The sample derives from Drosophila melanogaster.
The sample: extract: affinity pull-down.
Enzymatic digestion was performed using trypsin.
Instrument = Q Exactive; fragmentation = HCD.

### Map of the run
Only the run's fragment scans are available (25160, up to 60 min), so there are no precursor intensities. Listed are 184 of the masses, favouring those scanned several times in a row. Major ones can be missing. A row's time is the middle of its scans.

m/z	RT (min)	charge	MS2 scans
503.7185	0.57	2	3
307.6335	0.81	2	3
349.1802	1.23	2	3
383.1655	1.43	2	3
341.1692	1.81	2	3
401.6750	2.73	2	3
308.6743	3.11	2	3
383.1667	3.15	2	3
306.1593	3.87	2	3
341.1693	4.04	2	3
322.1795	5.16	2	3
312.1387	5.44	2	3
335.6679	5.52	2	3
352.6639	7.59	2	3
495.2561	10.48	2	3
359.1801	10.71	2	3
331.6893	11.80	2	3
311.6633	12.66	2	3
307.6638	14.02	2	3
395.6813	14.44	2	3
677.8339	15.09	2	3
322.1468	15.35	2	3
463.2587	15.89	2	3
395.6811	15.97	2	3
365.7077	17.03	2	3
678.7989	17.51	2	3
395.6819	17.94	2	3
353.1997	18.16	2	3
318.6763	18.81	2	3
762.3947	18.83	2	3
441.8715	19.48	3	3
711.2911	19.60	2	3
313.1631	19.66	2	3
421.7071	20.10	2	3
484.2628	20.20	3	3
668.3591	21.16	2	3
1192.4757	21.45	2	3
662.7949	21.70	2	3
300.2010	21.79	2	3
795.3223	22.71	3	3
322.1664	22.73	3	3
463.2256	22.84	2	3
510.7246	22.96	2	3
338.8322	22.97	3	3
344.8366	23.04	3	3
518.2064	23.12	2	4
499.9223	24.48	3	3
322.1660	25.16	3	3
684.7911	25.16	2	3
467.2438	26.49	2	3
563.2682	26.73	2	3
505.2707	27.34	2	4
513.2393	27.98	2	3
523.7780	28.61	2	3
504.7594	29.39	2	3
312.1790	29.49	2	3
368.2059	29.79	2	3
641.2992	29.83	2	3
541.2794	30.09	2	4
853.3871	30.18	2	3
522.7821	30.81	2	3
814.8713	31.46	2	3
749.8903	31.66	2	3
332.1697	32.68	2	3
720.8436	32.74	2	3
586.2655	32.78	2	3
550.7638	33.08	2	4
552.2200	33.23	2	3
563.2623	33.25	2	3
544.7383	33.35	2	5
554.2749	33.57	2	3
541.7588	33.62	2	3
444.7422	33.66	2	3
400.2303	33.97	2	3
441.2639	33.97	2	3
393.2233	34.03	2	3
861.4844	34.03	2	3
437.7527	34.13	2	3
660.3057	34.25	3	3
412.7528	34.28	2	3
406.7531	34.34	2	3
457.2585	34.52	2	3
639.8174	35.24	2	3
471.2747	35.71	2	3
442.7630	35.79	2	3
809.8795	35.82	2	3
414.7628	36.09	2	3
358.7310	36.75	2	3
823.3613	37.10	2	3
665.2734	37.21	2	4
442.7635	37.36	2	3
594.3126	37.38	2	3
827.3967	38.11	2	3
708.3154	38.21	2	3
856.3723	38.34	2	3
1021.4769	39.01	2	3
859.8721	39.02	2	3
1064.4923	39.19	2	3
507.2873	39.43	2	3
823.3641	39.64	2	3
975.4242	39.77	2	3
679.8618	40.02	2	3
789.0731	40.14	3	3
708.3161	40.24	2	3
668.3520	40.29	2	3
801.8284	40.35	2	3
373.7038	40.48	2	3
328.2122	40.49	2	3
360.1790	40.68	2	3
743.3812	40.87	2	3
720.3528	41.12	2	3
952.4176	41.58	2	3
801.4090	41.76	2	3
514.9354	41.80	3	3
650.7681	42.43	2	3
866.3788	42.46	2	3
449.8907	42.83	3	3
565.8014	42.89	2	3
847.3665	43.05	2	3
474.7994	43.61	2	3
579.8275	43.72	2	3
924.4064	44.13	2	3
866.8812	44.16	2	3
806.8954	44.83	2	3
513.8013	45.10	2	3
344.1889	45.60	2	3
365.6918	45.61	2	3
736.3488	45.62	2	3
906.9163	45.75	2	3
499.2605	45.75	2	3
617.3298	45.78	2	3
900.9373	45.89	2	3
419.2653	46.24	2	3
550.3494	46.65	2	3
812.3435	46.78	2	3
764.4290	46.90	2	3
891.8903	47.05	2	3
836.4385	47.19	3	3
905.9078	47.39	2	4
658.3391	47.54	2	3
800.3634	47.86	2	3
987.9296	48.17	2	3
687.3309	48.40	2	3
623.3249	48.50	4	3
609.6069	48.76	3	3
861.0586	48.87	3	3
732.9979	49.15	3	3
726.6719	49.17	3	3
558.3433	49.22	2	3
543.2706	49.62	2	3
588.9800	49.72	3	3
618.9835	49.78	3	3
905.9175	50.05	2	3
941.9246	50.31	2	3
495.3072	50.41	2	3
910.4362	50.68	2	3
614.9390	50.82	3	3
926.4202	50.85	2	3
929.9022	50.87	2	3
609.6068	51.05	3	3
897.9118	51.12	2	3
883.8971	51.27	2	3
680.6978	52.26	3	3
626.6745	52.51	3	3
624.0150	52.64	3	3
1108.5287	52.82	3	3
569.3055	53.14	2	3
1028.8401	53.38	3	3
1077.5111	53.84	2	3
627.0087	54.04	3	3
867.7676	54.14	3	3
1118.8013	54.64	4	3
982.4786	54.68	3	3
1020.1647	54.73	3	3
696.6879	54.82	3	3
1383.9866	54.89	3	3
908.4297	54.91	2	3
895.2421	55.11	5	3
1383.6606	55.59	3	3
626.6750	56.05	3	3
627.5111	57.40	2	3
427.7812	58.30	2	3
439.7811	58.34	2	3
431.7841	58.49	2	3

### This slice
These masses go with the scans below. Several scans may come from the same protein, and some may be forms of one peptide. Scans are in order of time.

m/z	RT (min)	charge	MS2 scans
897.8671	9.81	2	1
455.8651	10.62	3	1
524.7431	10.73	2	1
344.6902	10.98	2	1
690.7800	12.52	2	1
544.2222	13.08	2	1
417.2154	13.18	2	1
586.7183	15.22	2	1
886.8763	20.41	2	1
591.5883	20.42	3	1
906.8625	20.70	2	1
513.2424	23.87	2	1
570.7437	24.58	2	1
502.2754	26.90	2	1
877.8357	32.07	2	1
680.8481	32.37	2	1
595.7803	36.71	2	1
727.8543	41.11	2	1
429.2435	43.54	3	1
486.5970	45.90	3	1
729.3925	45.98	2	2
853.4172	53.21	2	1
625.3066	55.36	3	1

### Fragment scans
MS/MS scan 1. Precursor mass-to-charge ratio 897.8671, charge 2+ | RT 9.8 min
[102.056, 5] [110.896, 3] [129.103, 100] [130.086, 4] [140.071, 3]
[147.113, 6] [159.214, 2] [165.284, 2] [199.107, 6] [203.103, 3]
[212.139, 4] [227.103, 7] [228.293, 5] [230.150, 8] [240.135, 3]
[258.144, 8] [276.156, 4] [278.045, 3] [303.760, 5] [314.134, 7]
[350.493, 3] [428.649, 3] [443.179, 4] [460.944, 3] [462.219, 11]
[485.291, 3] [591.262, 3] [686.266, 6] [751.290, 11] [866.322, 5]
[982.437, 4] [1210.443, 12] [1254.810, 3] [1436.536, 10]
Putative IDs:
1) ETKPESEQDC[Carbamidomethyl]EGEEK	almost certain, 98%
Protein: Papilin (Ppn, Q868Z9)
Identified fragments: a_1 102.056, y_1-H2O 129.103, y_1-NH3 130.086, y_1 147.113, a_2 203.103, y_2-H2O 258.144, y_2 276.156, internal PES 314.134, internal PESE 443.179, y_4 462.219, y_5 591.262, internal PESEQD 686.266, y_6 751.290, y_7 866.322, y_10 1210.443, y_12 1436.536

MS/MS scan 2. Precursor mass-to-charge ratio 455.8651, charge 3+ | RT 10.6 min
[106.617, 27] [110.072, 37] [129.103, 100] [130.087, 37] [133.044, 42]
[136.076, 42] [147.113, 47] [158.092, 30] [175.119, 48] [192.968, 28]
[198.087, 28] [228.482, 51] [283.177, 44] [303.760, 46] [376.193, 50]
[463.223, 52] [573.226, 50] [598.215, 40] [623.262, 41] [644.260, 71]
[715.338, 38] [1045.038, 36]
Putative IDs:
1) DDRGEAVC[Carbamidomethyl]SGGSR	almost certain, 99%
Protein: Papilin (Ppn, Q868Z9)
Identified fragments: imm. C(cam) 133.044, y_1-NH3 158.092, y_1 175.119, y_4 376.193, y_5 463.223, b_5 573.226, y_6 623.262, b_6 644.260

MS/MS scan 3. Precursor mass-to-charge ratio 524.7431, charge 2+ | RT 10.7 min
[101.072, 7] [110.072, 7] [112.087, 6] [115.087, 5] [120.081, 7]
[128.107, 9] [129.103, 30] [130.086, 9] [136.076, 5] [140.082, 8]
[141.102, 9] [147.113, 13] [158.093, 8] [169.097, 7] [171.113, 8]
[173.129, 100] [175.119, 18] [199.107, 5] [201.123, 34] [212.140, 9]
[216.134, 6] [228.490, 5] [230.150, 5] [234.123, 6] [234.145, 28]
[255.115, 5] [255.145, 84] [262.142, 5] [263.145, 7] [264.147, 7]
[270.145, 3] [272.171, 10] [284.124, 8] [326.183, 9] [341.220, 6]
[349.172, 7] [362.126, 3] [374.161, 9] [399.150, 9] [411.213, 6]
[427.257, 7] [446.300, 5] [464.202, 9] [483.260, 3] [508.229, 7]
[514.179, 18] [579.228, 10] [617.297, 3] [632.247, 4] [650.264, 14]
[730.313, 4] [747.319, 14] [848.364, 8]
Putative IDs:
1) TVTPADDDSK	almost certain, 99%
Protein: Papilin (Ppn, Q868Z9)
Identified fragments: y_1-H2O 129.103, y_1-NH3 130.086, internal PA-CO 141.102, y_1 147.113, internal PA 169.097, internal TP-CO 171.113, a_2 173.129, internal TP 199.107, b_2 201.123, y_2-H2O 216.134, y_2 234.145, internal TPA 270.145, internal PAD 284.124, y_3 349.172, y_7²⁺ 374.161, internal PADD 399.150, y_4 464.202, internal PADDD 514.179, y_5 579.228, y_6-H2O 632.247, y_6 650.264, y_7 747.319, y_8 848.364

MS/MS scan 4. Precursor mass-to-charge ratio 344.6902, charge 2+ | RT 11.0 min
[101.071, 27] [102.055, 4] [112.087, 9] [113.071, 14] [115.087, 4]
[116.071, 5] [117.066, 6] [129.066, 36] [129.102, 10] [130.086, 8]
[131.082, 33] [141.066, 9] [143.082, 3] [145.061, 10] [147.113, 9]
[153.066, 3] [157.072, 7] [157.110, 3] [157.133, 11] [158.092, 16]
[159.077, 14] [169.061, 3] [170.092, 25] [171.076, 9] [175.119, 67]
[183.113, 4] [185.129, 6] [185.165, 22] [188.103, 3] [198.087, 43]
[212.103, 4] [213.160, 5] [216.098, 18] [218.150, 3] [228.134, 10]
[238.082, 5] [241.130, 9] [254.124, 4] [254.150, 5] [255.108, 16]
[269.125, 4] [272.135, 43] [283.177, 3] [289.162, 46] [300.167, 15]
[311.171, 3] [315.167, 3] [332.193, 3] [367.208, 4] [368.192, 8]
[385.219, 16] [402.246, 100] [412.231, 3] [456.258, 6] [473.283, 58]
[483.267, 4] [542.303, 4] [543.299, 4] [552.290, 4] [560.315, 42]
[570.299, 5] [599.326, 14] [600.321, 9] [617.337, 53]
Putative IDs:
1) AGSALNR	almost certain, 99%
Protein: Aconitate hydratase, mitochondrial (mAcon1, Q9VIE8)
Identified fragments: a_2 101.071, imm. R-NH3 112.087, internal GS-CO 117.066, b_2 129.066, internal SA-CO 131.082, internal SA-H2O 141.066, internal GS 145.061, internal AL-CO 157.133, y_1-NH3 158.092, internal SA 159.077, y_1 175.119, internal AL 185.129, a_3 188.103, b_3-H2O 198.087, b_3 216.098, internal LN 228.134, b_4-H2O 269.125, y_2-NH3 272.135, y_2 289.162, y_6-H2O²⁺ 300.167, y_3-NH3 385.219, y_3 402.246, y_4-NH3 456.258, y_4 473.283, y_5-H2O 542.303, y_5 560.315, y_6-H2O 599.326, y_6 617.337

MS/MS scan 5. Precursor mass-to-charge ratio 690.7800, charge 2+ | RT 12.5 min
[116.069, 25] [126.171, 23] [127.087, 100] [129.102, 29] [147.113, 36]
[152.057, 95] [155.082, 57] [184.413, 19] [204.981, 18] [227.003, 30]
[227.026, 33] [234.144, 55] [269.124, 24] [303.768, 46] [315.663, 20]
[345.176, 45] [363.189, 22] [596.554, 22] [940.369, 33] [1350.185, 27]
Putative IDs:
1) GPNGDGC[Carbamidomethyl]TC[Carbamidomethyl]VESK	almost certain, 99%
Protein: Papilin (Ppn, Q868Z9)
Identified fragments: a_2 127.087, y_1-H2O 129.102, y_1 147.113, b_2 155.082, y_2 234.144, b_3 269.124, y_3-H2O 345.176, y_3 363.189

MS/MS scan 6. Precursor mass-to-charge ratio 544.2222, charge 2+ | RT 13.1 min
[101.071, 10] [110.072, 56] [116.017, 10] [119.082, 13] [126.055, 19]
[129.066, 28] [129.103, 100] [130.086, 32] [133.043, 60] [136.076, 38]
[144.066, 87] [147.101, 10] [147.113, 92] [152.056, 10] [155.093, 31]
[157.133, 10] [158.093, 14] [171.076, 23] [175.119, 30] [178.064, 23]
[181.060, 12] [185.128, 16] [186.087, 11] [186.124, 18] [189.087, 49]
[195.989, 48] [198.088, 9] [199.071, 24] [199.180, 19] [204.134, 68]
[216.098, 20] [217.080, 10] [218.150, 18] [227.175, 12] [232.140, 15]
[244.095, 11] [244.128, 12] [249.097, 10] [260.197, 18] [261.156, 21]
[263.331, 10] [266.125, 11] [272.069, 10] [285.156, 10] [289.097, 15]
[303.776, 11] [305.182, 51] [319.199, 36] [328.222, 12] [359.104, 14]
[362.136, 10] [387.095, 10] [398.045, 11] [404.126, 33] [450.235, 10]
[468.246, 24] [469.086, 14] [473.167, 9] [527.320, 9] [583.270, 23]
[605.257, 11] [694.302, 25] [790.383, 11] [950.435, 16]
Putative IDs:
1) DTC[Carbamidomethyl]QDYTGK	almost certain, 99%
Protein: Papilin (Ppn, Q868Z9)
Identified fragments: imm. Q 101.071, y_1-H2O 129.103, y_1-NH3 130.086, imm. C(cam) 133.043, imm. Y 136.076, y_1 147.113, y_2-H2O 186.124, a_2 189.087, b_2-H2O 199.071, y_2 204.134, b_2 217.080, y_3 305.182, b_3-H2O 359.104, internal C[Carbamidomethyl]QD 404.126, y_4-H2O 450.235, y_4 468.246, y_5 583.270, y_6-NH3 694.302

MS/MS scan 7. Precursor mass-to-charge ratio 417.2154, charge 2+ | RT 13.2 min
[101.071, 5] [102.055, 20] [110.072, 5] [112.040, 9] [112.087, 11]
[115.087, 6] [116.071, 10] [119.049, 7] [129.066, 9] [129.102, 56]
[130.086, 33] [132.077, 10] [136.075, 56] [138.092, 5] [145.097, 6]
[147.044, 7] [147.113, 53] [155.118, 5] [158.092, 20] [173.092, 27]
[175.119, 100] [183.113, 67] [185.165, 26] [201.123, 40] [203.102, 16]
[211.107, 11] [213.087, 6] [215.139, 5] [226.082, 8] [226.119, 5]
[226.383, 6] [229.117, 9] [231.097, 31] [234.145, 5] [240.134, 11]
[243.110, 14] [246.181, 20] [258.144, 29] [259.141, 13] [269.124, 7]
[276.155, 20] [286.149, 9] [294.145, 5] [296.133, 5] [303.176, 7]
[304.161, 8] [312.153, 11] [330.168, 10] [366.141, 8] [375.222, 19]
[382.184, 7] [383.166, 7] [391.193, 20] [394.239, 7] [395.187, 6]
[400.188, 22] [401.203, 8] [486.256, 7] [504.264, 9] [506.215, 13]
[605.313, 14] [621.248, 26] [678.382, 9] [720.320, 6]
Putative IDs:
1) EVTEVEK	highly likely, 90%
Protein: Muscle-specific protein 300 kDa (Msp300, M9MRD1)
Identified fragments: a_1 102.055, y_1-H2O 129.102, y_1-NH3 130.086, y_1 147.113, a_2 201.123, b_2-H2O 211.107, b_2 229.117, y_2-H2O 258.144, y_2 276.155, b_3-H2O 312.153, b_3 330.168, y_3 375.222, y_4-H2O 486.256, y_4 504.264, y_5 605.313

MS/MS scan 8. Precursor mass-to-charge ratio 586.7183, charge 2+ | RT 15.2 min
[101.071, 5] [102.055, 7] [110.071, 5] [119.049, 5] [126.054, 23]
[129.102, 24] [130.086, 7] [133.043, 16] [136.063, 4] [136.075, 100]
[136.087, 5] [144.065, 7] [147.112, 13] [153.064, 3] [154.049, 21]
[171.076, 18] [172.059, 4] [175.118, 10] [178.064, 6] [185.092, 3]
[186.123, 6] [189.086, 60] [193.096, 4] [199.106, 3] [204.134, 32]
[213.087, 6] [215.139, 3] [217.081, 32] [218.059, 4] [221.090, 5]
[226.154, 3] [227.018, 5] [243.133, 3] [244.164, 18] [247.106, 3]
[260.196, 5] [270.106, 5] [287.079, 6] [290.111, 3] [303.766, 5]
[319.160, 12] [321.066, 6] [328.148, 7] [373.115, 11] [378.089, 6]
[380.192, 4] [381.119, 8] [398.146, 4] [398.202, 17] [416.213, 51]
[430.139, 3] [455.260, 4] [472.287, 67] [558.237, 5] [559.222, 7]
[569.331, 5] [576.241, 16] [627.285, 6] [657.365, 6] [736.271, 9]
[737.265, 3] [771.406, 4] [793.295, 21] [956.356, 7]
Putative IDs:
1) SEYGC[Carbamidomethyl]C[Carbamidomethyl]PDGK	almost certain, 99%
Protein: Papilin (Ppn, Q868Z9)
Identified fragments: imm. E 102.055, y_1-H2O 129.102, y_1-NH3 130.086, imm. C(cam) 133.043, imm. Y 136.075, y_1 147.112, internal PD-CO 185.092, y_2-H2O 186.123, a_2 189.086, internal YG-CO 193.096, y_2 204.134, internal PD 213.087, b_2 217.081, internal GC[Carbamidomethyl] 218.059, internal YG 221.090, internal PDG 270.106, y_3 319.160, internal C[Carbamidomethyl]C[Carbamidomethyl] 321.066, internal C[Carbamidomethyl]PD 373.115, internal GC[Carbamidomethyl]C[Carbamidomethyl] 378.089, internal YGC[Carbamidomethyl] 381.119, y_4-H2O 398.202, y_4 416.213, internal C[Carbamidomethyl]PDG 430.139, y_5-H2O 558.237, y_5-NH3 559.222, y_5 576.241, y_6 736.271, y_7 793.295, y_8 956.356

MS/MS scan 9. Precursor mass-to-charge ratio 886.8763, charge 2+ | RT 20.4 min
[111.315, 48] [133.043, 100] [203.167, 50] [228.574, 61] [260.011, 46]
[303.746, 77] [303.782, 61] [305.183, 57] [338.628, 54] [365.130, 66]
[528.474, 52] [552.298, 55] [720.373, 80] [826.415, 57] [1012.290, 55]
Putative IDs:
1) FGC[Carbamidomethyl]C[Carbamidomethyl]PDSQTPAHGPNK	about even, 60%
Protein: Papilin (Ppn, Q868Z9), if the peptide is right
Identified fragments: imm. C(cam) 133.043, b_3 365.130, y_5 552.298, y_7 720.373

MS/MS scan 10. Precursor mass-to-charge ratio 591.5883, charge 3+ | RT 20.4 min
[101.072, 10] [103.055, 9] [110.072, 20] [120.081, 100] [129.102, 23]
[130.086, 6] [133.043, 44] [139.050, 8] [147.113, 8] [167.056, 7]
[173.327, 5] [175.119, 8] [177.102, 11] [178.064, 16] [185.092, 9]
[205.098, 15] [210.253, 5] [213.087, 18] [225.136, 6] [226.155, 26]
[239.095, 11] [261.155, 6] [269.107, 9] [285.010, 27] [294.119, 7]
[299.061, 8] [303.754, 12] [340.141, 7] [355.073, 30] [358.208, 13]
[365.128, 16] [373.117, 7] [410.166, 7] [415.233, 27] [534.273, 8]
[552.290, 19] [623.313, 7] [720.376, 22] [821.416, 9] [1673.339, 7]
Putative IDs:
1) FGC[Carbamidomethyl]C[Carbamidomethyl]PDSQTPAHGPNK	almost certain, 99%
Protein: Papilin (Ppn, Q868Z9)
Identified fragments: imm. Q 101.072, imm. H 110.072, imm. F 120.081, y_1-H2O 129.102, y_1-NH3 130.086, imm. C(cam) 133.043, y_1 147.113, a_2 177.102, internal PD-CO 185.092, b_2 205.098, internal PD 213.087, y_2 261.155, y_3 358.208, b_3 365.128, internal C[Carbamidomethyl]PD 373.117, y_4 415.233, y_5 552.290, y_7 720.376, y_8 821.416

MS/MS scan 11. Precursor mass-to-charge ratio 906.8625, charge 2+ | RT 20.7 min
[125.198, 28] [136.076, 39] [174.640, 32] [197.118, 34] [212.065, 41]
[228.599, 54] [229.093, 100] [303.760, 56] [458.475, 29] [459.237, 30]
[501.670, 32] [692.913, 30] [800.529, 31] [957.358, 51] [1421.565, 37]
Putative IDs:
1) NNYPTEHAC[Carbamidomethyl]NYNC[Carbamidomethyl]R	about even, 60%
Protein: Papilin (Ppn, Q868Z9), if the peptide is right
Identified fragments: imm. Y 136.076, b_2-NH3 212.065, b_2 229.093, y_7 957.358, y_11 1421.565

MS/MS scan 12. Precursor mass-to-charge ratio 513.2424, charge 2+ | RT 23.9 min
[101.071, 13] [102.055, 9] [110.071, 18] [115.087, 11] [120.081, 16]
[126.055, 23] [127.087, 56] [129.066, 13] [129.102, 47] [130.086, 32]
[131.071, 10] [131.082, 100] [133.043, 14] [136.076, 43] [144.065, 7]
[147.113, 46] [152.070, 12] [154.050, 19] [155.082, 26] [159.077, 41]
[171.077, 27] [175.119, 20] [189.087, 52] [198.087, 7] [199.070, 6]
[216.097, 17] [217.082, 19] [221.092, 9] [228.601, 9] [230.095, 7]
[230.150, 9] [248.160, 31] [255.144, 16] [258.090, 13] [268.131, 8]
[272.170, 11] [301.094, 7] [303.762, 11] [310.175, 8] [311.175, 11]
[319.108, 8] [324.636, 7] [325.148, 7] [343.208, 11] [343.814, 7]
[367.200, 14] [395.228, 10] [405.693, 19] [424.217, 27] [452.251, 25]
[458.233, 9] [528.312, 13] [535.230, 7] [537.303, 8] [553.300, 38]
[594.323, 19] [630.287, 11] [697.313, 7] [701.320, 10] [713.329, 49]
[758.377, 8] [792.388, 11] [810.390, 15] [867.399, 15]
Putative IDs:
1) SAGPC[Carbamidomethyl]TGFTK	highly likely, 90%
Protein: Papilin (Ppn, Q868Z9)
Identified fragments: imm. F 120.081, y_1-H2O 129.102, y_1-NH3 130.086, a_2 131.082, imm. C(cam) 133.043, y_1 147.113, b_2 159.077, b_3-H2O 198.087, b_3 216.097, y_2-H2O 230.150, y_2 248.160, internal C[Carbamidomethyl]TG-H2O 301.094, internal C[Carbamidomethyl]TG 319.108, y_3 395.228, y_7²⁺ 405.693, y_4 452.251, y_5 553.300, y_6 713.329, y_8 867.399

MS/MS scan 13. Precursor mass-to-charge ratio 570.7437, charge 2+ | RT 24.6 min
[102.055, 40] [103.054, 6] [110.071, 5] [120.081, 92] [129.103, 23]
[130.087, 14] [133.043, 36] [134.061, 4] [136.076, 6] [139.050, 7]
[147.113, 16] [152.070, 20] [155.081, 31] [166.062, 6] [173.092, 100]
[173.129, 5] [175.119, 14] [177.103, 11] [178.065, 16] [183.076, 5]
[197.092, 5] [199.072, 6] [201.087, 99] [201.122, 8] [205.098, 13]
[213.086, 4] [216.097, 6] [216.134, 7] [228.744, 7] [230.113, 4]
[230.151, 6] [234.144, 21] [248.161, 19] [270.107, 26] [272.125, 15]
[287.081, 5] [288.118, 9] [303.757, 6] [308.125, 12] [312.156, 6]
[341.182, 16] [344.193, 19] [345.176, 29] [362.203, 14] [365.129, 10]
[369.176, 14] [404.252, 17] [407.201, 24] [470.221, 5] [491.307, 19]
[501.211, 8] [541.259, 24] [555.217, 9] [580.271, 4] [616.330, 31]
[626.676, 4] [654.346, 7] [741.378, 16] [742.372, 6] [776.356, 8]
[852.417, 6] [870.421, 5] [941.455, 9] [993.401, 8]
Putative IDs:
1) FGC[Carbamidomethyl]C[Carbamidomethyl]PDGVTK	almost certain, 99%
Protein: Papilin (Ppn, Q868Z9)
Identified fragments: imm. F 120.081, y_1-H2O 129.103, y_1-NH3 130.087, imm. C(cam) 133.043, y_1 147.113, a_2 177.103, b_2 205.098, y_2-H2O 230.151, y_2 248.161, internal PDG 270.107, internal DGV 272.125, b_3 365.129, internal PDGV 369.176, y_4 404.252, y_6 616.330, y_7 776.356

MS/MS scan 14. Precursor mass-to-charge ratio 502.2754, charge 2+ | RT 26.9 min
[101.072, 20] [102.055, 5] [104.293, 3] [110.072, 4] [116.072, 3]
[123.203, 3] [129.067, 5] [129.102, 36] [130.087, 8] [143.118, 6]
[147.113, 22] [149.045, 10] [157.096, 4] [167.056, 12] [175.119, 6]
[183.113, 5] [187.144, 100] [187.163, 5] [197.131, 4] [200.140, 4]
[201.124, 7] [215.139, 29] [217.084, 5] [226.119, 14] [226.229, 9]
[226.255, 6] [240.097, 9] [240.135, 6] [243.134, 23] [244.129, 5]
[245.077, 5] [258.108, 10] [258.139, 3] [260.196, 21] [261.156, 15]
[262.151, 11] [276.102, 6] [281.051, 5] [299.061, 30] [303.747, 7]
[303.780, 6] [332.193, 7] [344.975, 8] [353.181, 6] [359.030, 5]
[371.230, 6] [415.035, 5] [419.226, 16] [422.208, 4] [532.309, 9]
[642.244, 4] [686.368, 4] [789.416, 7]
Putative IDs:
1) TLEQLSANK	almost certain, 99%
Protein: S-formylglutathione hydrolase (CG4390-RB, C6SUZ3)
Identified fragments: imm. Q 101.072, imm. E 102.055, y_1-H2O 129.102, y_1-NH3 130.087, y_1 147.113, a_2 187.144, b_2-H2O 197.131, b_2 215.139, y_2-NH3 244.129, y_2 261.156, y_3 332.193, y_4 419.226, y_5 532.309, y_7 789.416

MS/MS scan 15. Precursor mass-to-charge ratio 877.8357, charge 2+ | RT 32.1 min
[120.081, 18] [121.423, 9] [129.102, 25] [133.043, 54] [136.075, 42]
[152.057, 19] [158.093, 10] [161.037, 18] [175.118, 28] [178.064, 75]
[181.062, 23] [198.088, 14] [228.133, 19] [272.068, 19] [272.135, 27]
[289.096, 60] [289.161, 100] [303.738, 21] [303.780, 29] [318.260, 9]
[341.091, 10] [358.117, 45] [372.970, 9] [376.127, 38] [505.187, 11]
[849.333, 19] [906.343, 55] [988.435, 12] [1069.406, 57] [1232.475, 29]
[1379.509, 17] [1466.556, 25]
Putative IDs:
1) C[Carbamidomethyl]QSFYYGGC[Carbamidomethyl]GGNDNR	almost certain, 99%
Protein: Papilin (Ppn, Q868Z9)
Identified fragments: imm. F 120.081, a_1 133.043, imm. Y 136.075, y_1-NH3 158.093, y_1 175.118, b_2-NH3 272.068, y_2-NH3 272.135, b_2 289.096, y_2 289.161, b_3-H2O 358.117, b_3 376.127, b_4-H2O 505.187, b_6 849.333, b_7 906.343, y_10 1069.406, y_11 1232.475, y_13 1466.556

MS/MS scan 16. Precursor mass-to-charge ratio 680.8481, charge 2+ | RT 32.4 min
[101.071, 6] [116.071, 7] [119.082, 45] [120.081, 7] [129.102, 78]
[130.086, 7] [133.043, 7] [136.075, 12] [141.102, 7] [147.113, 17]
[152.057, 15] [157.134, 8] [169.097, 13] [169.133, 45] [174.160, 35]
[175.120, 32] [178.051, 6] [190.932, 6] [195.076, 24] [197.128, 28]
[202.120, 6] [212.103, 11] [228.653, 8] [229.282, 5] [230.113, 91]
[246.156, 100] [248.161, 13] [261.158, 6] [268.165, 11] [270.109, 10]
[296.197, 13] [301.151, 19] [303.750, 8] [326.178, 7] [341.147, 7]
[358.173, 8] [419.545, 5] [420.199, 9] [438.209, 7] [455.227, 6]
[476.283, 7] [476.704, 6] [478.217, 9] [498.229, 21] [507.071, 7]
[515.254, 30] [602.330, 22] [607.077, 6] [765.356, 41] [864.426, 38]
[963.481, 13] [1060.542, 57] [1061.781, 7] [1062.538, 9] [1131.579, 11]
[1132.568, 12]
Putative IDs:
1) TQAPVVSYPGDAR	almost certain, 99%
Protein: Papilin (Ppn, Q868Z9)
Identified fragments: imm. Q 101.071, imm. Y 136.075, internal AP-CO 141.102, internal AP 169.097, internal PV-CO 169.133, y_1 175.120, internal PV 197.128, a_2 202.120, b_2-H2O 212.103, b_2 230.113, y_2 246.156, internal APV 268.165, internal PGD 270.109, internal PVV 296.197, b_3 301.151, internal PGDA 341.147, y_5-NH3 498.229, y_5 515.254, y_7 765.356, y_8 864.426, y_9 963.481, y_10 1060.542, y_11 1131.579

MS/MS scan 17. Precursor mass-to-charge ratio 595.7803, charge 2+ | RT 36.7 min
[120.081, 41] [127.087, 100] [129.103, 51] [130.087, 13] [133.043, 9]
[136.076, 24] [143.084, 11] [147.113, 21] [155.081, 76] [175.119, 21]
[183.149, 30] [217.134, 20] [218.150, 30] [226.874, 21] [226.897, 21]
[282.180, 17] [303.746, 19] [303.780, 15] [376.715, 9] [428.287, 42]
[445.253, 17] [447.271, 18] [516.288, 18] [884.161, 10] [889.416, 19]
Putative IDs:
1) GPFDEGC[Carbamidomethyl]PIAK	almost certain, 99%
Protein: Papilin (Ppn, Q868Z9)
Identified fragments: imm. F 120.081, a_2 127.087, y_1-H2O 129.103, y_1-NH3 130.087, imm. C(cam) 133.043, y_1 147.113, b_2 155.081, y_2 218.150, internal PIA 282.180, y_4 428.287, y_8 889.416

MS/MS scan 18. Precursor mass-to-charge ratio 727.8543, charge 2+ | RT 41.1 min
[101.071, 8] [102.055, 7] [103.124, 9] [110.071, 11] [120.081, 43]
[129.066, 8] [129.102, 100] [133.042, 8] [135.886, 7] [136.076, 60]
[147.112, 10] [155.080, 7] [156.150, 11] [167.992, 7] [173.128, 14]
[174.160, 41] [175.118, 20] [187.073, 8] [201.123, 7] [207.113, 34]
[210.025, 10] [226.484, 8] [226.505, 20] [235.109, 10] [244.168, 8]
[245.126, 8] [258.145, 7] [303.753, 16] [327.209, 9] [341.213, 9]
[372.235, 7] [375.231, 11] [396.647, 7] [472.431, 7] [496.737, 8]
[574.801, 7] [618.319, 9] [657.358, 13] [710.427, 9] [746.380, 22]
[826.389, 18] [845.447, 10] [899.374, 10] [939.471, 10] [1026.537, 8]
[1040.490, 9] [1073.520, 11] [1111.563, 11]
Putative IDs:
1) AYFNNVQQDISR	almost certain, 99%
Protein: Muscle-specific protein 300 kDa (Msp300, M9MRD1)
Identified fragments: imm. Q 101.071, imm. F 120.081, imm. Y 136.076, y_1 175.118, a_2 207.113, b_2 235.109, y_2-NH3 245.126, y_3 375.231, y_5 618.319, y_6 746.380, y_7 845.447, y_9 1073.520

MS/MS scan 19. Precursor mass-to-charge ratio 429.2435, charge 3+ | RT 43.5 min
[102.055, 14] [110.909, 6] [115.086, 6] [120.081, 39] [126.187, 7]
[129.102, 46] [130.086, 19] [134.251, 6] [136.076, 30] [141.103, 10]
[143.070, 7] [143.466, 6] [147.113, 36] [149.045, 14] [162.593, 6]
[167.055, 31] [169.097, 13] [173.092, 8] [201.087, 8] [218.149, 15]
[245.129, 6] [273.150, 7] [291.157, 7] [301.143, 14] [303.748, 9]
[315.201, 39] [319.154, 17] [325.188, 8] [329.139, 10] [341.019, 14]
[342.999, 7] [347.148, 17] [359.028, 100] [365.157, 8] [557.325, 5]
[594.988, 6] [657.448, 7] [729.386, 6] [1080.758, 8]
Putative IDs:
1) LKAPFGDELPAK	highly likely, 90%
Protein: Aconitate hydratase, mitochondrial (mAcon1, Q9VIE8)
Identified fragments: imm. E 102.055, imm. F 120.081, y_1-H2O 129.102, y_1-NH3 130.086, y_1 147.113, y_2 218.149, y_3 315.201, y_5 557.325, b_7 729.386

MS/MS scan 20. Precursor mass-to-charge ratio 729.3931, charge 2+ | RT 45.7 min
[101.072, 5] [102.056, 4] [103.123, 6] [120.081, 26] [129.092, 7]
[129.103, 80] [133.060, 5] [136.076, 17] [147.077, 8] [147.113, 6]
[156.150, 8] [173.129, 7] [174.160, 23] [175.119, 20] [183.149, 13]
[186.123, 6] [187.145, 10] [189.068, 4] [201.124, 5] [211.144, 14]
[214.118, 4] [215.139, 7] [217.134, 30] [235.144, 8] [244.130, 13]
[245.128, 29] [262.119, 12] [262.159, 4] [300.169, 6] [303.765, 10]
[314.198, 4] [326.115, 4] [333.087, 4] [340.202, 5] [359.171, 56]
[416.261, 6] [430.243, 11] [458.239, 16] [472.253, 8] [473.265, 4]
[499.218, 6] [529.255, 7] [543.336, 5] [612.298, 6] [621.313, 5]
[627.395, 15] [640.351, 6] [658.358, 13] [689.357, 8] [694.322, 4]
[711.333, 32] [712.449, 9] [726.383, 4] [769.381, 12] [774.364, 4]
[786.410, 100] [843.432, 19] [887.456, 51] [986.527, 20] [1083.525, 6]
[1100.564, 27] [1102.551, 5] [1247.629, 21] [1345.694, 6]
Putative IDs:
1) IPFNVTPGSEQIR	almost certain, 99%
Protein: Aconitate hydratase, mitochondrial (mAcon1, Q9VIE8)
Identified fragments: imm. Q 101.072, imm. E 102.056, imm. F 120.081, y_1 175.119, a_2 183.149, b_2 211.144, b_3-H2O 340.202, internal PFN 359.171, y_3 416.261, internal PFNV 458.239, b_4 472.253, internal PGSEQ 499.218, internal PGSEQI 612.298, y_6 689.357, y_7-NH3 769.381, y_7 786.410, y_8 887.456, y_9 986.527, y_10 1100.564, y_11 1247.629

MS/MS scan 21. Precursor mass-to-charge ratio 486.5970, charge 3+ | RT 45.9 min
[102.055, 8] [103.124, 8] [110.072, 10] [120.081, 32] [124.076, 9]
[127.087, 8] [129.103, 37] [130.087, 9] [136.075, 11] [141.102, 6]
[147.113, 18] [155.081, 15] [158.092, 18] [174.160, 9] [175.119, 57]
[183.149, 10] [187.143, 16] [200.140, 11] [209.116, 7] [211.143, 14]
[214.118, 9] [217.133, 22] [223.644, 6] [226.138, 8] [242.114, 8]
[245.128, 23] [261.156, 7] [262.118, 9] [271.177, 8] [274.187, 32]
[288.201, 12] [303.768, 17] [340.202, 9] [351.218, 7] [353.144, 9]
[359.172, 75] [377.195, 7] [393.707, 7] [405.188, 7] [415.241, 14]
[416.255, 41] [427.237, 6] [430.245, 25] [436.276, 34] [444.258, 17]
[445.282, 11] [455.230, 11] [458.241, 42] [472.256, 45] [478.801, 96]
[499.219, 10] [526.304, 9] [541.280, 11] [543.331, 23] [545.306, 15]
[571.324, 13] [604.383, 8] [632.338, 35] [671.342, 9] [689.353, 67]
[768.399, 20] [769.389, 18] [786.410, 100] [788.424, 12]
The same neutral mass as scan 20, in a different charge state and at about the same time. The peaks in common include scan 20's b_2, b_4, y_1, y_3, y_6 and y_7.
Putative IDs:
1) IPFNVTPGSEQIR	almost certain, 99%
Protein: Aconitate hydratase, mitochondrial (mAcon1, Q9VIE8)
Identified fragments: imm. E 102.055, imm. F 120.081, internal PG-CO 127.087, internal PG 155.081, y_1-NH3 158.092, y_1 175.119, a_2 183.149, b_2 211.143, internal NV 214.118, internal PF-CO 217.133, internal PGS 242.114, internal PF 245.128, internal FN 262.118, y_2-NH3 271.177, y_2 288.201, b_3-H2O 340.202, internal PFN 359.172, y_7²⁺ 393.707, y_3 416.255, a_4 444.258, b_4-NH3 455.230, internal PFNV 458.241, b_4 472.256, a_5 543.331, y_4 545.306, b_5 571.324, y_5 632.338, y_6-H2O 671.342, y_6 689.353, y_7-H2O 768.399, y_7-NH3 769.389, y_7 786.410

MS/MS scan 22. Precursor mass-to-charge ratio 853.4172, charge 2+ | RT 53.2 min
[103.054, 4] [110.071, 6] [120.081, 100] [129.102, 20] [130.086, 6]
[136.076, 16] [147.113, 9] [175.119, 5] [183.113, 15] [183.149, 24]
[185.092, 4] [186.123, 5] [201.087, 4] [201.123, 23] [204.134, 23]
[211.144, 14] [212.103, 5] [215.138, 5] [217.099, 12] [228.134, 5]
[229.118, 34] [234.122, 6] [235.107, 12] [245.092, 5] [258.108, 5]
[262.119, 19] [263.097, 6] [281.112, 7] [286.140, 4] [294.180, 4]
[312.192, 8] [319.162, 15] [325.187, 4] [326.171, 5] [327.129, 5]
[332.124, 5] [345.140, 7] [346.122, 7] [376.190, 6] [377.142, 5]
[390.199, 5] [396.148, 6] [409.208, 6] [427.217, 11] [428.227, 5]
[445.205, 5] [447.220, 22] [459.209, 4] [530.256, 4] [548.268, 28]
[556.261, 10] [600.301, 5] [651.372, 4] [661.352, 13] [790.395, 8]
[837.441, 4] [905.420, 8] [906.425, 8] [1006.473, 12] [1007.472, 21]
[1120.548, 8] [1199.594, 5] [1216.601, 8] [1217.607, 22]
Putative IDs:
1) LDFNPLTDELTGADGK	almost certain, 99%
Protein: Aconitate hydratase, mitochondrial (mAcon1, Q9VIE8)
Identified fragments: imm. F 120.081, y_1-H2O 129.102, y_1-NH3 130.086, y_1 147.113, internal PL-CO 183.149, y_2-H2O 186.123, a_2 201.123, y_2 204.134, internal PL 211.144, internal NP 212.103, internal LT 215.138, b_2 229.118, internal FN-CO 234.122, internal FN 262.119, internal PLT-H2O 294.180, internal PLT 312.192, y_3 319.162, internal NPL 325.187, internal TGAD 345.140, internal TDE 346.122, b_3 376.190, y_4 390.199, internal PLTD 427.217, y_5 447.220, internal LTDE 459.209, y_6-H2O 530.256, y_6 548.268, internal PLTDE 556.261, y_7 661.352, y_8 790.395, y_9 905.420, y_9 13C 906.425, y_10 1006.473, y_12 1216.601

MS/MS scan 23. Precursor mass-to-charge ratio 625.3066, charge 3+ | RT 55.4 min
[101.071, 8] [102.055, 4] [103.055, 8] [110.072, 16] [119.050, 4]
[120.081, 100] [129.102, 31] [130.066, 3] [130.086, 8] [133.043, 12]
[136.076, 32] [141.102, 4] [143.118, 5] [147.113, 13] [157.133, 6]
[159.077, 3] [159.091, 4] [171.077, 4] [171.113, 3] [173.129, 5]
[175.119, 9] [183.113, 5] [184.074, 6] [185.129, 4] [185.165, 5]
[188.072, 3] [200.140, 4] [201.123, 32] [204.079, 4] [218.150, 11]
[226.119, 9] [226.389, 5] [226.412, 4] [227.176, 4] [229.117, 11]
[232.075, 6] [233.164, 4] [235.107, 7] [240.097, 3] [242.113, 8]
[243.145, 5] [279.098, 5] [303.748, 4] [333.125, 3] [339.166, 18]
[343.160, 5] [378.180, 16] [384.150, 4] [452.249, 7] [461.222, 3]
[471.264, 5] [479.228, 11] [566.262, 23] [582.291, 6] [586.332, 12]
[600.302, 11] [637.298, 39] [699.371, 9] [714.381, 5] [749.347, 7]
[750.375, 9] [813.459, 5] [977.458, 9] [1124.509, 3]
Putative IDs:
1) DLNKEVYDFLASTC[Carbamidomethyl]AK	almost certain, 99%
Protein: Aconitate hydratase, mitochondrial (mAcon1, Q9VIE8)
Identified fragments: imm. E 102.055, imm. F 120.081, y_1-H2O 129.102, y_1-NH3 130.086, imm. C(cam) 133.043, imm. Y 136.076, y_1 147.113, internal LA-CO 157.133, internal AS 159.077, internal LA 185.129, y_2-H2O 200.140, a_2 201.123, internal C[Carbamidomethyl]A-CO 204.079, y_2 218.150, b_2 229.117, internal C[Carbamidomethyl]A 232.075, internal NK 243.145, internal YD 279.098, internal TC[Carbamidomethyl]A 333.125, b_3 343.160, y_3 378.180, y_4-H2O 461.222, b_4 471.264, y_4 479.228, y_5 566.262, b_5-H2O 582.291, b_5 600.302, y_6 637.298, b_6 699.371, y_7 750.375, b_8 977.458, b_9 1124.509

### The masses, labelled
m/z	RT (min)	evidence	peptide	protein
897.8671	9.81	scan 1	ETKPESEQDC[Carbamidomethyl]EGEEK	Ppn
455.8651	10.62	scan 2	DDRGEAVC[Carbamidomethyl]SGGSR	Ppn
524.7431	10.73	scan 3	TVTPADDDSK	Ppn
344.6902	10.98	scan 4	AGSALNR	mAcon1
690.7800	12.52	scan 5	GPNGDGC[Carbamidomethyl]TC[Carbamidomethyl]VESK	Ppn
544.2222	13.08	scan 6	DTC[Carbamidomethyl]QDYTGK	Ppn
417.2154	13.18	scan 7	EVTEVEK	Msp300
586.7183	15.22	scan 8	SEYGC[Carbamidomethyl]C[Carbamidomethyl]PDGK	Ppn
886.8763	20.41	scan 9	FGC[Carbamidomethyl]C[Carbamidomethyl]PDSQTPAHGPNK (uncertain)	Ppn, if the peptide is right
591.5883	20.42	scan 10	FGC[Carbamidomethyl]C[Carbamidomethyl]PDSQTPAHGPNK	Ppn
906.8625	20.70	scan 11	NNYPTEHAC[Carbamidomethyl]NYNC[Carbamidomethyl]R (uncertain)	Ppn, if the peptide is right
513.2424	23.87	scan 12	SAGPC[Carbamidomethyl]TGFTK	Ppn
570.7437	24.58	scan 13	FGC[Carbamidomethyl]C[Carbamidomethyl]PDGVTK	Ppn
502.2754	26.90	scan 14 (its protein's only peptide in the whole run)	TLEQLSANK	S-formylglutathione hydrolase (C6SUZ3) (rests on one peptide)
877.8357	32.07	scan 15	C[Carbamidomethyl]QSFYYGGC[Carbamidomethyl]GGNDNR	Ppn
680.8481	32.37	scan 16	TQAPVVSYPGDAR	Ppn
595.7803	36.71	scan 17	GPFDEGC[Carbamidomethyl]PIAK	Ppn
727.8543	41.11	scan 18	AYFNNVQQDISR	Msp300
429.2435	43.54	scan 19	LKAPFGDELPAK	mAcon1
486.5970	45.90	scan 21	IPFNVTPGSEQIR	mAcon1
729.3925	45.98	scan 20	IPFNVTPGSEQIR	mAcon1
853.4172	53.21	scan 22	LDFNPLTDELTGADGK	mAcon1
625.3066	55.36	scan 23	DLNKEVYDFLASTC[Carbamidomethyl]AK	mAcon1

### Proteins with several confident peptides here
- Scans 1, 2, 3, 5, 6, 8, 10, 12, 13, 15, 16 and 17: 12 peptides of Papilin (Ppn, Q868Z9). These scans cover residues 88-100, 610-619, 623-637, 1252-1261, 1266-1276, 1434-1449, 1570-1592, 1660-1668, 1676-1685, 2026-2040 and 2506-2518 of its 2898 residues. Scans 9 and 11 may belong here too.
- Scans 4, 19, 20, 21, 22 and 23: 5 peptides of Aconitate hydratase, mitochondrial (mAcon1, Q9VIE8). These scans cover residues 152-167, 420-432, 513-528, 532-543 and 775-781 of its 787 residues.
- Scans 7 and 18: 2 peptides of Muscle-specific protein 300 kDa (Msp300, M9MRD1). These scans cover residues 2007-2013 and 10992-11003 of its 12345 residues.